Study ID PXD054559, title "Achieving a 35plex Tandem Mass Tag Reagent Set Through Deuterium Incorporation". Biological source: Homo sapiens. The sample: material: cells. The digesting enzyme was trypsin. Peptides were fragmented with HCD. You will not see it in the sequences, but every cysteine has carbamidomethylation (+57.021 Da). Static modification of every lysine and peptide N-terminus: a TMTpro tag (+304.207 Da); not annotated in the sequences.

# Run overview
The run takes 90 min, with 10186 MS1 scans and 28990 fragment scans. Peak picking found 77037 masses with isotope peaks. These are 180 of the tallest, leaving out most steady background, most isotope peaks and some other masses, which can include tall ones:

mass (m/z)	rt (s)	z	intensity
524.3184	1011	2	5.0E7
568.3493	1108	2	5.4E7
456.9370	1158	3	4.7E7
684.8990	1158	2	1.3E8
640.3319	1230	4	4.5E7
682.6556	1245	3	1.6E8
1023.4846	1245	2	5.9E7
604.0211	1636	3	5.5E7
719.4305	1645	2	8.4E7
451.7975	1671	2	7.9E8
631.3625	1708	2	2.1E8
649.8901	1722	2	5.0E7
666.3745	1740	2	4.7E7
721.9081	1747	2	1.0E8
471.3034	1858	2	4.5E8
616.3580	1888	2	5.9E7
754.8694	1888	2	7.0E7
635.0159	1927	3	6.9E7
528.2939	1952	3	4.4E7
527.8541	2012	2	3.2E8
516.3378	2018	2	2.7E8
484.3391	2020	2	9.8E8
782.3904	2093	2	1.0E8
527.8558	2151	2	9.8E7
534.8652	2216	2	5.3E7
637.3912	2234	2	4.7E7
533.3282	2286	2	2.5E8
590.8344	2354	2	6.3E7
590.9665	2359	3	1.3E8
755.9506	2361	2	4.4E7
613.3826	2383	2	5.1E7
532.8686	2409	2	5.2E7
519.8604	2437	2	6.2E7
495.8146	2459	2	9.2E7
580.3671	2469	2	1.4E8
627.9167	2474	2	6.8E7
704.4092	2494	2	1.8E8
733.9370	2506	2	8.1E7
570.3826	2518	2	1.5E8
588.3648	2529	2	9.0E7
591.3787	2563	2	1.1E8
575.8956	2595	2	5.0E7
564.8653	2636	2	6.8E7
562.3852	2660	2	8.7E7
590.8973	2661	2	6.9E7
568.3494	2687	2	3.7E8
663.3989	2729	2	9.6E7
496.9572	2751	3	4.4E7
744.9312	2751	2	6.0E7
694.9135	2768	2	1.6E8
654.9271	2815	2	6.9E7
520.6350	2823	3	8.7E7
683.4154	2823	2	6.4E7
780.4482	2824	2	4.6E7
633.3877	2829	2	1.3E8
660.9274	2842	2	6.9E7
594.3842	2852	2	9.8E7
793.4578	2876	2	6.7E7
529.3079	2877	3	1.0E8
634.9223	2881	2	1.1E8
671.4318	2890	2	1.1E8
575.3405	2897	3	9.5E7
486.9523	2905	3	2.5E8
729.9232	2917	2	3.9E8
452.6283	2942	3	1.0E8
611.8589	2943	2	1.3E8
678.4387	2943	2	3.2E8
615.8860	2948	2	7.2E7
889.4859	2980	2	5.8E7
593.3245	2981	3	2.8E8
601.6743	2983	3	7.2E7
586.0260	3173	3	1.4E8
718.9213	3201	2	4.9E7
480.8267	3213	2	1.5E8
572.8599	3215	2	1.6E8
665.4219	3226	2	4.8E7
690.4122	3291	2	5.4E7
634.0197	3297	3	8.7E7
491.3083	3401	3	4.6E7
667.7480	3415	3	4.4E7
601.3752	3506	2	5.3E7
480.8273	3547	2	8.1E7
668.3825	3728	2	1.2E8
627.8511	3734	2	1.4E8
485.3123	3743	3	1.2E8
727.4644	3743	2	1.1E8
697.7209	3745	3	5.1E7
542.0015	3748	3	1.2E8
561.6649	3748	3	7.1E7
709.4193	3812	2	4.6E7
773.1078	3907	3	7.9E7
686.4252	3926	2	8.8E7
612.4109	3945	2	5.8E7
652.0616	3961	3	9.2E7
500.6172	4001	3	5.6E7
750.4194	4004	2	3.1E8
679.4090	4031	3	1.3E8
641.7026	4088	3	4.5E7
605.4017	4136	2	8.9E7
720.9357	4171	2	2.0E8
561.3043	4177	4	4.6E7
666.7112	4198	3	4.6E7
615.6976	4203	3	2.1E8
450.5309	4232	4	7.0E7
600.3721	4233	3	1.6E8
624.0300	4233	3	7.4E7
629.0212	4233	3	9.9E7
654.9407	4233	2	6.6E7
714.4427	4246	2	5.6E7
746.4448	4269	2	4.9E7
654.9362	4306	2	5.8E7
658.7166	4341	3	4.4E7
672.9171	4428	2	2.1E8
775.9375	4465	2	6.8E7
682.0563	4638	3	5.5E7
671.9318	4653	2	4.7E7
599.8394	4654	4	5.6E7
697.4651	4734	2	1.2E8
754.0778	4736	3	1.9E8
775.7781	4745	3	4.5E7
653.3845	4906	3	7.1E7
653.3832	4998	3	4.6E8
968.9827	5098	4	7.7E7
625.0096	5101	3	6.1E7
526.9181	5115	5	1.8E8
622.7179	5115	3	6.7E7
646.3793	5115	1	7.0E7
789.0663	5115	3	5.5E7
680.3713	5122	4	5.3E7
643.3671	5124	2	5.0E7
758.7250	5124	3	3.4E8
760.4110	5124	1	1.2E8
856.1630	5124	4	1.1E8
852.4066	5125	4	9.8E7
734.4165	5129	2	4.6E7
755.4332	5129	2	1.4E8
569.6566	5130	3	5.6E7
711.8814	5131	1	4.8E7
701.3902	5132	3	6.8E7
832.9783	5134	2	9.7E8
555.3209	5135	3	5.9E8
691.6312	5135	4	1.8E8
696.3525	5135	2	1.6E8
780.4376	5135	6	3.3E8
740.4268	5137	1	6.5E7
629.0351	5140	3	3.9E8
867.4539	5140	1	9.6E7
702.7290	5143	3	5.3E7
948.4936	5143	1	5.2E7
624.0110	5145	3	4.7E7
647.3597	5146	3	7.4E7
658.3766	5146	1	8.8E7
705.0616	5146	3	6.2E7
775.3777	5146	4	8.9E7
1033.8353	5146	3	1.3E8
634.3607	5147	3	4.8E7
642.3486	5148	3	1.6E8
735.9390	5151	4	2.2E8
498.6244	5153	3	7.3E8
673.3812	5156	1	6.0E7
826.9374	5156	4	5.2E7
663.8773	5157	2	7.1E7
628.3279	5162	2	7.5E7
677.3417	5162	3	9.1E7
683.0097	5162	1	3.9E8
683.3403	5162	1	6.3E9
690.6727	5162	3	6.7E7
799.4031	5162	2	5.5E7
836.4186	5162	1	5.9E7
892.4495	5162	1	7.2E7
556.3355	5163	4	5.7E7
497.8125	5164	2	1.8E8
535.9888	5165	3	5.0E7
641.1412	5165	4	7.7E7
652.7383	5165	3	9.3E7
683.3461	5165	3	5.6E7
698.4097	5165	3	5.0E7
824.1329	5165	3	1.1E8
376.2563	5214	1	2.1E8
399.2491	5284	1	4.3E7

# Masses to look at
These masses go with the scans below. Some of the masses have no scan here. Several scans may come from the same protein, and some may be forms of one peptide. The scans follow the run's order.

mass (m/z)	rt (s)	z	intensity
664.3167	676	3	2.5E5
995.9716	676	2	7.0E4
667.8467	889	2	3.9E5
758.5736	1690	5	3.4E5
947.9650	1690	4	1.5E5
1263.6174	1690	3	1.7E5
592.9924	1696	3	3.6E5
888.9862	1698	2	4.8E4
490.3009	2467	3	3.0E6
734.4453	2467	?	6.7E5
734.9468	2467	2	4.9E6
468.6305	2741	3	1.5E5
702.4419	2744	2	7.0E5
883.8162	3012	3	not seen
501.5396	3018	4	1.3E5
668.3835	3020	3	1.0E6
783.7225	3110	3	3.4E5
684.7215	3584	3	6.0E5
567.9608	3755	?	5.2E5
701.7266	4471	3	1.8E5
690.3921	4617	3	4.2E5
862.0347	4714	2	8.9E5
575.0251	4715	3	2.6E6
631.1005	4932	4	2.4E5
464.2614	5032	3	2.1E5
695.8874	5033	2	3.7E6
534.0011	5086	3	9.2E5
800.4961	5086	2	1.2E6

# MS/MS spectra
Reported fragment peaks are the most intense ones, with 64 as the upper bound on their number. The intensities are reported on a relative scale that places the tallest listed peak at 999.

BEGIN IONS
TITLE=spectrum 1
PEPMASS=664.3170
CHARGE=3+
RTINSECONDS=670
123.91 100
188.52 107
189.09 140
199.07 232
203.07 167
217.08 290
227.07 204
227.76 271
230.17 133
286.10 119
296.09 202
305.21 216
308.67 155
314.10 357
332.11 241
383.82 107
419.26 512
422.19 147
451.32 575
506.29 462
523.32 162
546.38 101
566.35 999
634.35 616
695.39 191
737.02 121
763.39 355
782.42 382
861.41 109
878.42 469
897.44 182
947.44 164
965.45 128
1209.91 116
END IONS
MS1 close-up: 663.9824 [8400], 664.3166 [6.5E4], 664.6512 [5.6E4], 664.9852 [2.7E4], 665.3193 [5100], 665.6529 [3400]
Proposed sequence: NSQEDSEDSEDK - 99%
Marked peaks:
451.32  y1
566.35  y2
695.39  y3
782.42  y4
897.44  y5
419.26  b1
506.29  b2
634.35  b3
763.39  b4
878.42  b5
965.45  b6
947.44  b6-18
189.09  internal-SE-28
199.07  internal-SE-18
203.07  internal-DS
217.08  internal-SE
314.10  internal-EDS-18
332.11  internal-EDS
305.21  tag ion

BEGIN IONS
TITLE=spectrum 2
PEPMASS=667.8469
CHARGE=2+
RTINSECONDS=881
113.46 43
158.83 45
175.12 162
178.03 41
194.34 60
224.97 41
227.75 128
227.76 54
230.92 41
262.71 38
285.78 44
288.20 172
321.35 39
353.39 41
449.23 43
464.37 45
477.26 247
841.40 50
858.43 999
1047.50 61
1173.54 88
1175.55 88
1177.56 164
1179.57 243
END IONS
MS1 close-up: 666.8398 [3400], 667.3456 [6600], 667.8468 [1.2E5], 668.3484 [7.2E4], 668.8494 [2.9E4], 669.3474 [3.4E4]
Proposed sequence: GDPNTEEIR - 90%
Marked peaks:
175.12  y1
288.20  y2
858.43  y7
477.26  b2
1047.50  b7
841.40  y7-17

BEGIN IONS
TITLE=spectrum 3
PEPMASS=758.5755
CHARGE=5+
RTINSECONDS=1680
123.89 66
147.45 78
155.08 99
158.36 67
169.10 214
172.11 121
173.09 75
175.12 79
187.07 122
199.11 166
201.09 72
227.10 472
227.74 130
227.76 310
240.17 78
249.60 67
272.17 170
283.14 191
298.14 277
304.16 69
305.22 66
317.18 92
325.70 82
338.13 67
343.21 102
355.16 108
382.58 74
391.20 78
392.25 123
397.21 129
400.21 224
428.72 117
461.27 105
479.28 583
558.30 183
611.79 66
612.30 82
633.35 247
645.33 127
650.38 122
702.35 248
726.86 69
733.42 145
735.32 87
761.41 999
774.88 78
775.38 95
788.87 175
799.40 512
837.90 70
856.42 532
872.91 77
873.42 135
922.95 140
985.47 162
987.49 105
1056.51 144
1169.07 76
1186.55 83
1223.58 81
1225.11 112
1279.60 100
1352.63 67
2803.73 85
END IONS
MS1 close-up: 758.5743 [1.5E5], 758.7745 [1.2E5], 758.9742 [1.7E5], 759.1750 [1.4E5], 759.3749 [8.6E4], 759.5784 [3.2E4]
Proposed sequence: SSPGQPEAGPEGAQERPSQAAPAVEAEGPGSSQAPR - 90%
Marked peaks:
175.12  y1
272.17  y2
343.21  y3
172.11  y3^2+
558.30  y5
645.33  y6
702.35  y7
799.40  y8
400.21  y8^2+
856.42  y9
428.72  y9^2+
985.47  y10
1056.51  y11
726.86  y15^2+
392.25  b1
479.28  b2
633.35  b4
761.41  b5
1169.07  b21^2+
391.20  y8-18^2+
461.27  b2-18
733.42  a5
155.08  internal-PG
169.10  internal-AP
173.09  internal-EA-28
187.07  internal-EG
199.11  internal-PE-28
201.09  internal-EA
227.10  internal-PE
283.14  internal-PGQ
298.14  internal-PEA
355.16  internal-QPE
397.21  internal-PAVE

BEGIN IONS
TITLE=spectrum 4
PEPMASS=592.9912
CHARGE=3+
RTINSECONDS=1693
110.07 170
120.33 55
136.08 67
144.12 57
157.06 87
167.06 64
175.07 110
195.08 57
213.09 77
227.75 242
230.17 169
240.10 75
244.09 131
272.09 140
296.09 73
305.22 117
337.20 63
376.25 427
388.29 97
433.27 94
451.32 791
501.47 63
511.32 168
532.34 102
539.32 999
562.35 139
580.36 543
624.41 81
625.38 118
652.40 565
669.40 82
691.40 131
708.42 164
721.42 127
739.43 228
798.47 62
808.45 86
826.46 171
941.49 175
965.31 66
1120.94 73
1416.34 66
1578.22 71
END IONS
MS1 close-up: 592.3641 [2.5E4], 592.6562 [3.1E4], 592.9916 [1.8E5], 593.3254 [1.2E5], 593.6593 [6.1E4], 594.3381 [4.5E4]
Proposed sequence: AYISSDQQEK - 99%
Marked peaks:
451.32  y1
580.36  y2
708.42  y3
376.25  b1
539.32  b2
652.40  b3
739.43  b4
826.46  b5
941.49  b6
562.35  y2-18
691.40  y3-17
721.42  b4-18
808.45  b5-18
511.32  a2
624.41  a3
798.47  a5
157.06  internal-SS-18
175.07  internal-SS
244.09  internal-DQ
136.08  imm Y
305.22  tag ion

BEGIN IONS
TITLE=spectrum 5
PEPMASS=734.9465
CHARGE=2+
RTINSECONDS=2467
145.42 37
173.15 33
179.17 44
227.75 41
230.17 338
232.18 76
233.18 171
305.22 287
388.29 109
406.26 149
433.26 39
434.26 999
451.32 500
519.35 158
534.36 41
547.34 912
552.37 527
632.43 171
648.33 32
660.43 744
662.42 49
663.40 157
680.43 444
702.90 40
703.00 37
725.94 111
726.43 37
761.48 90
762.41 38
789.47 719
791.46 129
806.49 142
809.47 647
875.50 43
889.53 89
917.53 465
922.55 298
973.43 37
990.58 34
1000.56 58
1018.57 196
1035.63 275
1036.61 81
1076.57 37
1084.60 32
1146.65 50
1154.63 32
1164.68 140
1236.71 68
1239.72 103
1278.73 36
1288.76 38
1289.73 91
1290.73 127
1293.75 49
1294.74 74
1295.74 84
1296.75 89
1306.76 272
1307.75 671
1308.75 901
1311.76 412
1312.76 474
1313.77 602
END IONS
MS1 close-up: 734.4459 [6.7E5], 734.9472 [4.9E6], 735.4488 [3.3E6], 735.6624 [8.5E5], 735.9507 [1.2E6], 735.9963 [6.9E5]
Proposed sequence: ELIEQTK - 99%
Marked peaks:
451.32  y1
552.37  y2
680.43  y3
809.47  y4
922.55  y5
1035.63  y6
434.26  b1
547.34  b2
660.43  b3
789.47  b4
917.53  b5
1018.57  b6
534.36  y2-18
662.42  y3-18
663.40  y3-17
791.46  y4-18
1000.56  b6-18
406.26  a1
519.35  a2
632.43  a3
889.53  a5
990.58  a6
725.94  prec-18^2+
726.43  prec-17^2+
305.22  tag ion

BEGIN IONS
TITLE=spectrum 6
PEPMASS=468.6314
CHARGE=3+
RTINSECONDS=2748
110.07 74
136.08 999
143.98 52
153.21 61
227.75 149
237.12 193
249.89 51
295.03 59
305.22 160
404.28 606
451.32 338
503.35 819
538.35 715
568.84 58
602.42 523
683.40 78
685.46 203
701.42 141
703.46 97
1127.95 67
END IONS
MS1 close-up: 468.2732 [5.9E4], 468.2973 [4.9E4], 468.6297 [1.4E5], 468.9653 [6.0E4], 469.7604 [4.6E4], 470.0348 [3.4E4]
Proposed sequence: VVVTYSK - 99%
Marked peaks:
451.32  y1
538.35  y2
701.42  y3
404.28  b1
503.35  b2
602.42  b3
703.46  b4
683.40  y3-18
685.46  b4-18
136.08  imm Y
305.22  tag ion

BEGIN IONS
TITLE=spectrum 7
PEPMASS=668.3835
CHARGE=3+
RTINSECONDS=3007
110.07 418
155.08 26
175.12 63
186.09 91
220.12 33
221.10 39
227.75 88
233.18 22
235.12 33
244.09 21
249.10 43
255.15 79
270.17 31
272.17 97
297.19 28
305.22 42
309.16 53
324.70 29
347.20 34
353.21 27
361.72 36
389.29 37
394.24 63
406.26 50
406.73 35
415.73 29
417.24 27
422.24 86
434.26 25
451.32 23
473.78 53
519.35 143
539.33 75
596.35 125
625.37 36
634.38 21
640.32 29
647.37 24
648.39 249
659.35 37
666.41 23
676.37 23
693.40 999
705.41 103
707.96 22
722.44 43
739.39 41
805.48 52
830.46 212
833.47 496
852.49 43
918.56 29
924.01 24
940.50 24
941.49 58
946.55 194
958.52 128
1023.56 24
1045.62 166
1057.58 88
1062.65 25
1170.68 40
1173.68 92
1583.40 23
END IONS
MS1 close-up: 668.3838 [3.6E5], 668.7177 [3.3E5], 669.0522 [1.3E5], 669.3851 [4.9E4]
Proposed sequence: TLEGQLVQHPGPGIPR - 99%
Marked peaks:
175.12  y1
272.17  y2
539.33  y5
270.17  y5^2+
596.35  y6
693.40  y7
347.20  y7^2+
830.46  y8
415.73  y8^2+
958.52  y9
1057.58  y10
1170.68  y11
406.26  b1
519.35  b2
648.39  b3
705.41  b4
833.47  b5
946.55  b6
1045.62  b7
1173.68  b8
255.15  y2-17
676.37  y7-17
941.49  y9-17
805.48  a5
918.56  a6
155.08  internal-PG
186.09  internal-GQ
235.12  internal-HP
309.16  internal-PGPG
422.24  internal-PGPGI
110.07  imm H
305.22  tag ion

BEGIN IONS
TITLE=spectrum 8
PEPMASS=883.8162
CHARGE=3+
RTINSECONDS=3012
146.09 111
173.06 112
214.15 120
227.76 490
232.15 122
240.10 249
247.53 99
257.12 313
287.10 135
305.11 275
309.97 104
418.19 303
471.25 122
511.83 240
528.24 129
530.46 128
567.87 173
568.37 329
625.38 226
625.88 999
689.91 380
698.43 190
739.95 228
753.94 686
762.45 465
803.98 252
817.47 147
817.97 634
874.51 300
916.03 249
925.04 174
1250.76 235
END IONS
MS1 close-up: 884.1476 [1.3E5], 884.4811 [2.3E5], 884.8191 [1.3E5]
Proposed sequence: GKVEIDQQQLTQQQLNGN - 90%
Marked peaks:
511.83  b4^2+
568.37  b5^2+
1250.76  b6
625.88  b6^2+
689.91  b7^2+
753.94  b8^2+
817.97  b9^2+
874.51  b10^2+
925.04  b11^2+
173.06  y2-17
287.10  y3-17
528.24  y5-17
916.03  b11-18^2+
257.12  internal-QQ
471.25  internal-QQLT

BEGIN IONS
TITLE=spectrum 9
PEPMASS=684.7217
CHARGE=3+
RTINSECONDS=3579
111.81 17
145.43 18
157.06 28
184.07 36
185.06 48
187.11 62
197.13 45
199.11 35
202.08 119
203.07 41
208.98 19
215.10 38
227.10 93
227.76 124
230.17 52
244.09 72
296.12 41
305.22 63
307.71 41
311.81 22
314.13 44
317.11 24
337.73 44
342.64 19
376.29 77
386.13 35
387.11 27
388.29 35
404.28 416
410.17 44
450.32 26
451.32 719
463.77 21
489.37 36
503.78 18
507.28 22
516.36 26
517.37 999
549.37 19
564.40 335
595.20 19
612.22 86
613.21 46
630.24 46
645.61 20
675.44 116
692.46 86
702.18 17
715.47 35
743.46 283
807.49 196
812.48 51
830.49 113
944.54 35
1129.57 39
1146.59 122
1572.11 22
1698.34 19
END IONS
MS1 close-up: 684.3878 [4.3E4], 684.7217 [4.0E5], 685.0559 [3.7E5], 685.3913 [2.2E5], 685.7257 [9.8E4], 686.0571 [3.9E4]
Proposed sequence: VLPESNSDVDQLK - 99%
Marked peaks:
451.32  y1
564.40  y2
692.46  y3
807.49  y4
404.28  b1
517.37  b2
743.46  b4
830.49  b5
944.54  b6
1146.59  b8
675.44  y3-17
812.48  b5-18
1129.57  b8-17
376.29  a1
489.37  a2
715.47  a4
184.07  internal-SN-18
185.06  internal-SD-18
187.11  internal-DV-28
199.11  internal-PE-28
202.08  internal-SN
203.07  internal-SD
215.10  internal-DV
227.10  internal-PE
244.09  internal-DQ
296.12  internal-PES-18
314.13  internal-PES
317.11  internal-NSD
630.24  internal-PESNSD
305.22  tag ion

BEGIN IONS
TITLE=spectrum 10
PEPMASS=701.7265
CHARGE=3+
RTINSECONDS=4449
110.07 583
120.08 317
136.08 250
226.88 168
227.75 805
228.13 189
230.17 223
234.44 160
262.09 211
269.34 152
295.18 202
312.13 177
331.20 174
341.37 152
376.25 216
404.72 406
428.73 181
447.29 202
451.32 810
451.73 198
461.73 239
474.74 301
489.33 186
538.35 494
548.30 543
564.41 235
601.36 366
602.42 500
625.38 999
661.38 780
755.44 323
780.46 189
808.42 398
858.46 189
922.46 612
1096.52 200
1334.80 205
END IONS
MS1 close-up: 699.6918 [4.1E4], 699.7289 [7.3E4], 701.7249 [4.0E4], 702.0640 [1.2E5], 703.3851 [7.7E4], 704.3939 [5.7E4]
Proposed sequence: QDLM(+15.99)NIAGTTLSSK - 99%
Marked peaks:
451.32  y1
538.35  y2
625.38  y3
548.30  b2
661.38  b3
808.42  b4
922.46  b5
858.46  b5-64

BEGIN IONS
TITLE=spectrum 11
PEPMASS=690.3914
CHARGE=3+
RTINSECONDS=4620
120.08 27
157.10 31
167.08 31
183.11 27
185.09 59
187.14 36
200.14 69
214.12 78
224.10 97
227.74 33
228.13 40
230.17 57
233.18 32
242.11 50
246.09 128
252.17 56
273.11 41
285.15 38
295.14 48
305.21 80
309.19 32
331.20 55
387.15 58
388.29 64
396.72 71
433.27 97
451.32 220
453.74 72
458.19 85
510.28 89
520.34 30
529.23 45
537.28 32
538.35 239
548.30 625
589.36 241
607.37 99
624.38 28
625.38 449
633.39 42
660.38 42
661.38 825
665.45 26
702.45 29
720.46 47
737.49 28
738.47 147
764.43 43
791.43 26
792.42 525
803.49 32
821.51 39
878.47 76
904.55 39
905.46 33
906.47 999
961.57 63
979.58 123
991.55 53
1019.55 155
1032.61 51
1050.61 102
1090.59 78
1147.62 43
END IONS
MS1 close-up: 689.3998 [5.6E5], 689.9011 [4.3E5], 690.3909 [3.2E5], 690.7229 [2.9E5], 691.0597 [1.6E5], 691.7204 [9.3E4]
Compared with scan 10, the neutral mass is about 34.01 Da lighter. Shared peaks include scan 10's b2, b3, y1, y2 and y3.
Proposed sequence: QDLMNIAGTT(-18.01)LSSK - 80%; alternatively QDLMNIAGT(-18.01)TLSSK - 5%
Marked peaks, assuming the first:
451.32  y1
538.35  y2
625.38  y3
738.47  y4
821.51  y5
979.58  y7
1050.61  y8
433.27  b1
548.30  b2
661.38  b3
792.42  b4
906.47  b5
1019.55  b6
1090.59  b7
1147.62  b8
520.34  y2-18
607.37  y3-18
720.46  y4-18
803.49  y5-18
904.55  y6-18
961.57  y7-18
1032.61  y8-18
633.39  a3
764.43  a4
991.55  a6
157.10  internal-TT(-18.01)-28
167.08  internal-TT(-18.01)-18
185.09  internal-TT(-18.01)
200.14  internal-NI-28
224.10  internal-GTT(-18.01)-18
228.13  internal-NI
242.11  internal-GTT(-18.01)
246.09  internal-MN
305.21  tag ion

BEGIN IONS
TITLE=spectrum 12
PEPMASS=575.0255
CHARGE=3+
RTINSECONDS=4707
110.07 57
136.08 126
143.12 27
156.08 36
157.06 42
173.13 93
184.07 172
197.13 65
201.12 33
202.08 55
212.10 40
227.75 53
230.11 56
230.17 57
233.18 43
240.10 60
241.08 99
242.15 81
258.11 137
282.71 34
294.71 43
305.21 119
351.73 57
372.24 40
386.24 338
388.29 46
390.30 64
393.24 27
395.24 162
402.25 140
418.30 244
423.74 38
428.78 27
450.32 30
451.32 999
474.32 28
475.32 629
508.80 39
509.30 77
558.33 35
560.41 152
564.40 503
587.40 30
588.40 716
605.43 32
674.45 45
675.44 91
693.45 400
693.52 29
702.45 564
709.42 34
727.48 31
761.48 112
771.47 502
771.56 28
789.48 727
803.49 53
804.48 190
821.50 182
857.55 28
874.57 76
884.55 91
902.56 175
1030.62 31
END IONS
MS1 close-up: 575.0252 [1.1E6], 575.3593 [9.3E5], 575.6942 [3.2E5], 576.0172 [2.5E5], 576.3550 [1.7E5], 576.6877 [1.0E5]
Proposed sequence: LGINSLQELK - 99%
Marked peaks:
451.32  y1
564.40  y2
282.71  y2^2+
693.45  y3
821.50  y4
418.30  b1
475.32  b2
588.40  b3
702.45  b4
789.48  b5
902.56  b6
1030.62  b7
675.44  y3-18
803.49  y4-18
804.48  y4-17
402.25  y4-18^2+
771.47  b5-18
884.55  b6-18
390.30  a1
560.41  a3
674.45  a4
761.48  a5
874.57  a6
173.13  internal-SL-28
184.07  internal-NS-18
201.12  internal-SL
202.08  internal-NS
230.11  internal-QE-28
240.10  internal-QE-18
242.15  internal-LQ
258.11  internal-QE
305.21  tag ion

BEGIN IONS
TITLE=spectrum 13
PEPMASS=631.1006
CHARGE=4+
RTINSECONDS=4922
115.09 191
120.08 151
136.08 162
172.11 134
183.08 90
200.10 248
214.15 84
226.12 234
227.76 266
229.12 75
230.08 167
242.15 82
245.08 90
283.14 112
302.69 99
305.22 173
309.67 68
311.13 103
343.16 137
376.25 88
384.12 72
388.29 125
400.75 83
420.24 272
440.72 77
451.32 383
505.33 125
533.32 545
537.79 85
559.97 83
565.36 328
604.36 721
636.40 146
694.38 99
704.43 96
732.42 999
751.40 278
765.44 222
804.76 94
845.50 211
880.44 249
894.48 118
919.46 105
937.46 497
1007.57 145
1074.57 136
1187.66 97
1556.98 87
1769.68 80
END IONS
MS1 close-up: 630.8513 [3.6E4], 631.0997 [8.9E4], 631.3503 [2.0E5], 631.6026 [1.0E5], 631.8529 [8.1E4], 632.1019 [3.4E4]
Proposed sequence: DLAQINDLQAQLEEANK - 99%
Marked peaks:
451.32  y1
565.36  y2
636.40  y3
765.44  y4
894.48  y5
1007.57  y6
420.24  b1
533.32  b2
604.36  b3
732.42  b4
845.50  b5
1074.57  b7
1187.66  b8
505.33  a2
704.43  a4
172.11  internal-AQ-28
200.10  internal-AQ
214.15  internal-QI-28
229.12  internal-DL
230.08  internal-ND
242.15  internal-QI
343.16  internal-IND
305.22  tag ion

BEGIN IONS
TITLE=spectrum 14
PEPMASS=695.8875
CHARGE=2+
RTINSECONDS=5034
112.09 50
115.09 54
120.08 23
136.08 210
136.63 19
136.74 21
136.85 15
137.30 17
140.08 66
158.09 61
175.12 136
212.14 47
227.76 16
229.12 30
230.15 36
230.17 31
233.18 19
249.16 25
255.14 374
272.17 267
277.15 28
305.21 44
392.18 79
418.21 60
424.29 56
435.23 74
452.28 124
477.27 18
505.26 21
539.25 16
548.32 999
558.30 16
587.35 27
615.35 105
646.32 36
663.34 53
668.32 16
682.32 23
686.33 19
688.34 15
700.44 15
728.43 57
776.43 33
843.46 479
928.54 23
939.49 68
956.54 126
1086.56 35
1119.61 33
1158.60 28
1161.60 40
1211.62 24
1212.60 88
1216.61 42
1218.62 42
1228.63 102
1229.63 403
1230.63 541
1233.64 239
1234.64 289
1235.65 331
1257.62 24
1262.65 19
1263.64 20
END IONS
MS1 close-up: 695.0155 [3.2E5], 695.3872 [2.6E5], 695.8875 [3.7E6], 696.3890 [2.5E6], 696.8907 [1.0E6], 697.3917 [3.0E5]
Proposed sequence: FYLDLYPR - 99%
Marked peaks:
175.12  y1
272.17  y2
435.23  y3
548.32  y4
663.34  y5
776.43  y6
939.49  y7
452.28  b1
615.35  b2
728.43  b3
843.46  b4
956.54  b5
1119.61  b6
158.09  y1-17
255.14  y2-17
418.21  y3-17
646.32  y5-17
424.29  a1
587.35  a2
700.44  a3
928.54  a5
229.12  internal-LD
249.16  internal-YL-28
277.15  internal-YL
392.18  internal-YLD
505.26  internal-YLDL
112.09  imm R-17
120.08  imm F
136.08  imm Y
305.21  tag ion

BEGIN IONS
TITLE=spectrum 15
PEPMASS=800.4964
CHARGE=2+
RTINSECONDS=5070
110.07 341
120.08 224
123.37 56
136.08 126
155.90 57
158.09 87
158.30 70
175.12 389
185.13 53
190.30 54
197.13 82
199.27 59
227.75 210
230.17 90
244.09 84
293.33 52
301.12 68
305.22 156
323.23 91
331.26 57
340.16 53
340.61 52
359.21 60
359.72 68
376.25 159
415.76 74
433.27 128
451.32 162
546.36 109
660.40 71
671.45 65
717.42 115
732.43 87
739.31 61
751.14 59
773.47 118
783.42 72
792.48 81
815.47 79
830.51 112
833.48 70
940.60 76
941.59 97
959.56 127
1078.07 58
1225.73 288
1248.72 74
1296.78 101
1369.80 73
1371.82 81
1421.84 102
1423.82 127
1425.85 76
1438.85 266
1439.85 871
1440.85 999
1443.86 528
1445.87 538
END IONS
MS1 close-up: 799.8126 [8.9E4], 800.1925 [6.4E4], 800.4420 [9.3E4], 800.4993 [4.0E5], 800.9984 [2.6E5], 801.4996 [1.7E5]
Proposed sequence: AGLNGLQLAVLAR - 99%
Marked peaks:
175.12  y1
940.60  y9
376.25  b1
433.27  b2
546.36  b3
660.40  b4
717.42  b5
830.51  b6
158.09  y1-17
305.22  tag ion

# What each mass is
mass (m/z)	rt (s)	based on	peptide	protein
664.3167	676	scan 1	NSQEDSEDSEDK	NUCKS1
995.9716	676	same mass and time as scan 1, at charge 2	NSQEDSEDSEDK	NUCKS1
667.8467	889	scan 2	GDPNTEEIR	TXLNA
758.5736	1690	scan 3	SSPGQPEAGPEGAQERPSQAAPAVEAEGPGSSQAPR	TXLNA
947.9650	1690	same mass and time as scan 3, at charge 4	SSPGQPEAGPEGAQERPSQAAPAVEAEGPGSSQAPR	TXLNA
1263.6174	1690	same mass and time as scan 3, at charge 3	SSPGQPEAGPEGAQERPSQAAPAVEAEGPGSSQAPR	TXLNA
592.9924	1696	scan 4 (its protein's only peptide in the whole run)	AYISSDQQEK	IFT81 (rests on one peptide)
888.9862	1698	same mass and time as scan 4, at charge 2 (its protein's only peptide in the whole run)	AYISSDQQEK	IFT81 (rests on one peptide)
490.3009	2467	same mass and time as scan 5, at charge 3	ELIEQTK	THOP1
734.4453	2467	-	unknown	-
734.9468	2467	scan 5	ELIEQTK	THOP1
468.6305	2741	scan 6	VVVTYSK	IGF2R
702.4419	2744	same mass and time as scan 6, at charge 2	VVVTYSK	IGF2R
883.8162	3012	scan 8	GKVEIDQQQLTQQQLNGN	PHF6
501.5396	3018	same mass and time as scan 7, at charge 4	TLEGQLVQHPGPGIPR	MYO18A
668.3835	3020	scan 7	TLEGQLVQHPGPGIPR	MYO18A
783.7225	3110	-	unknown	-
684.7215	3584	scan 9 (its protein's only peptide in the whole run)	VLPESNSDVDQLK	POT1 (rests on one peptide)
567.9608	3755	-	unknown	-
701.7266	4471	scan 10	QDLM(+15.99)NIAGTTLSSK	CCT2
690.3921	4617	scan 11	QDLMNIAGTT(-18.01)LSSK (site uncertain)	CCT2
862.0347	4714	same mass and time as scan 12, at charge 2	LGINSLQELK	TPD52
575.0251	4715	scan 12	LGINSLQELK	TPD52
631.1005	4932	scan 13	DLAQINDLQAQLEEANK	MYO18A
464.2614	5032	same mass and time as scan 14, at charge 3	FYLDLYPR	THOP1 (or a close relative)
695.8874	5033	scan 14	FYLDLYPR	THOP1 (or a close relative)
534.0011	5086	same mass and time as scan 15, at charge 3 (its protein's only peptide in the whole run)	AGLNGLQLAVLAR	WRNIP1 (rests on one peptide)
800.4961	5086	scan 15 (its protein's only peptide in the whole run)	AGLNGLQLAVLAR	WRNIP1 (rests on one peptide)

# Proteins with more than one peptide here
- Scans 2 and 3: 2 peptides of Alpha-taxilin (TXLNA, P40222). These scans cover residues 18-53 and 138-146 of its 546 residues.
- Scans 5 and 14: 2 peptides of Thimet oligopeptidase (THOP1, P52888). These scans cover residues 39-45 and 411-418 of its 689 residues. 1 of the peptides could also come from a close relative.
- Scans 7 and 13: 2 peptides of Unconventional myosin-XVIIIa (MYO18A, Q92614). These scans cover residues 171-186 and 1772-1788 of its 2054 residues.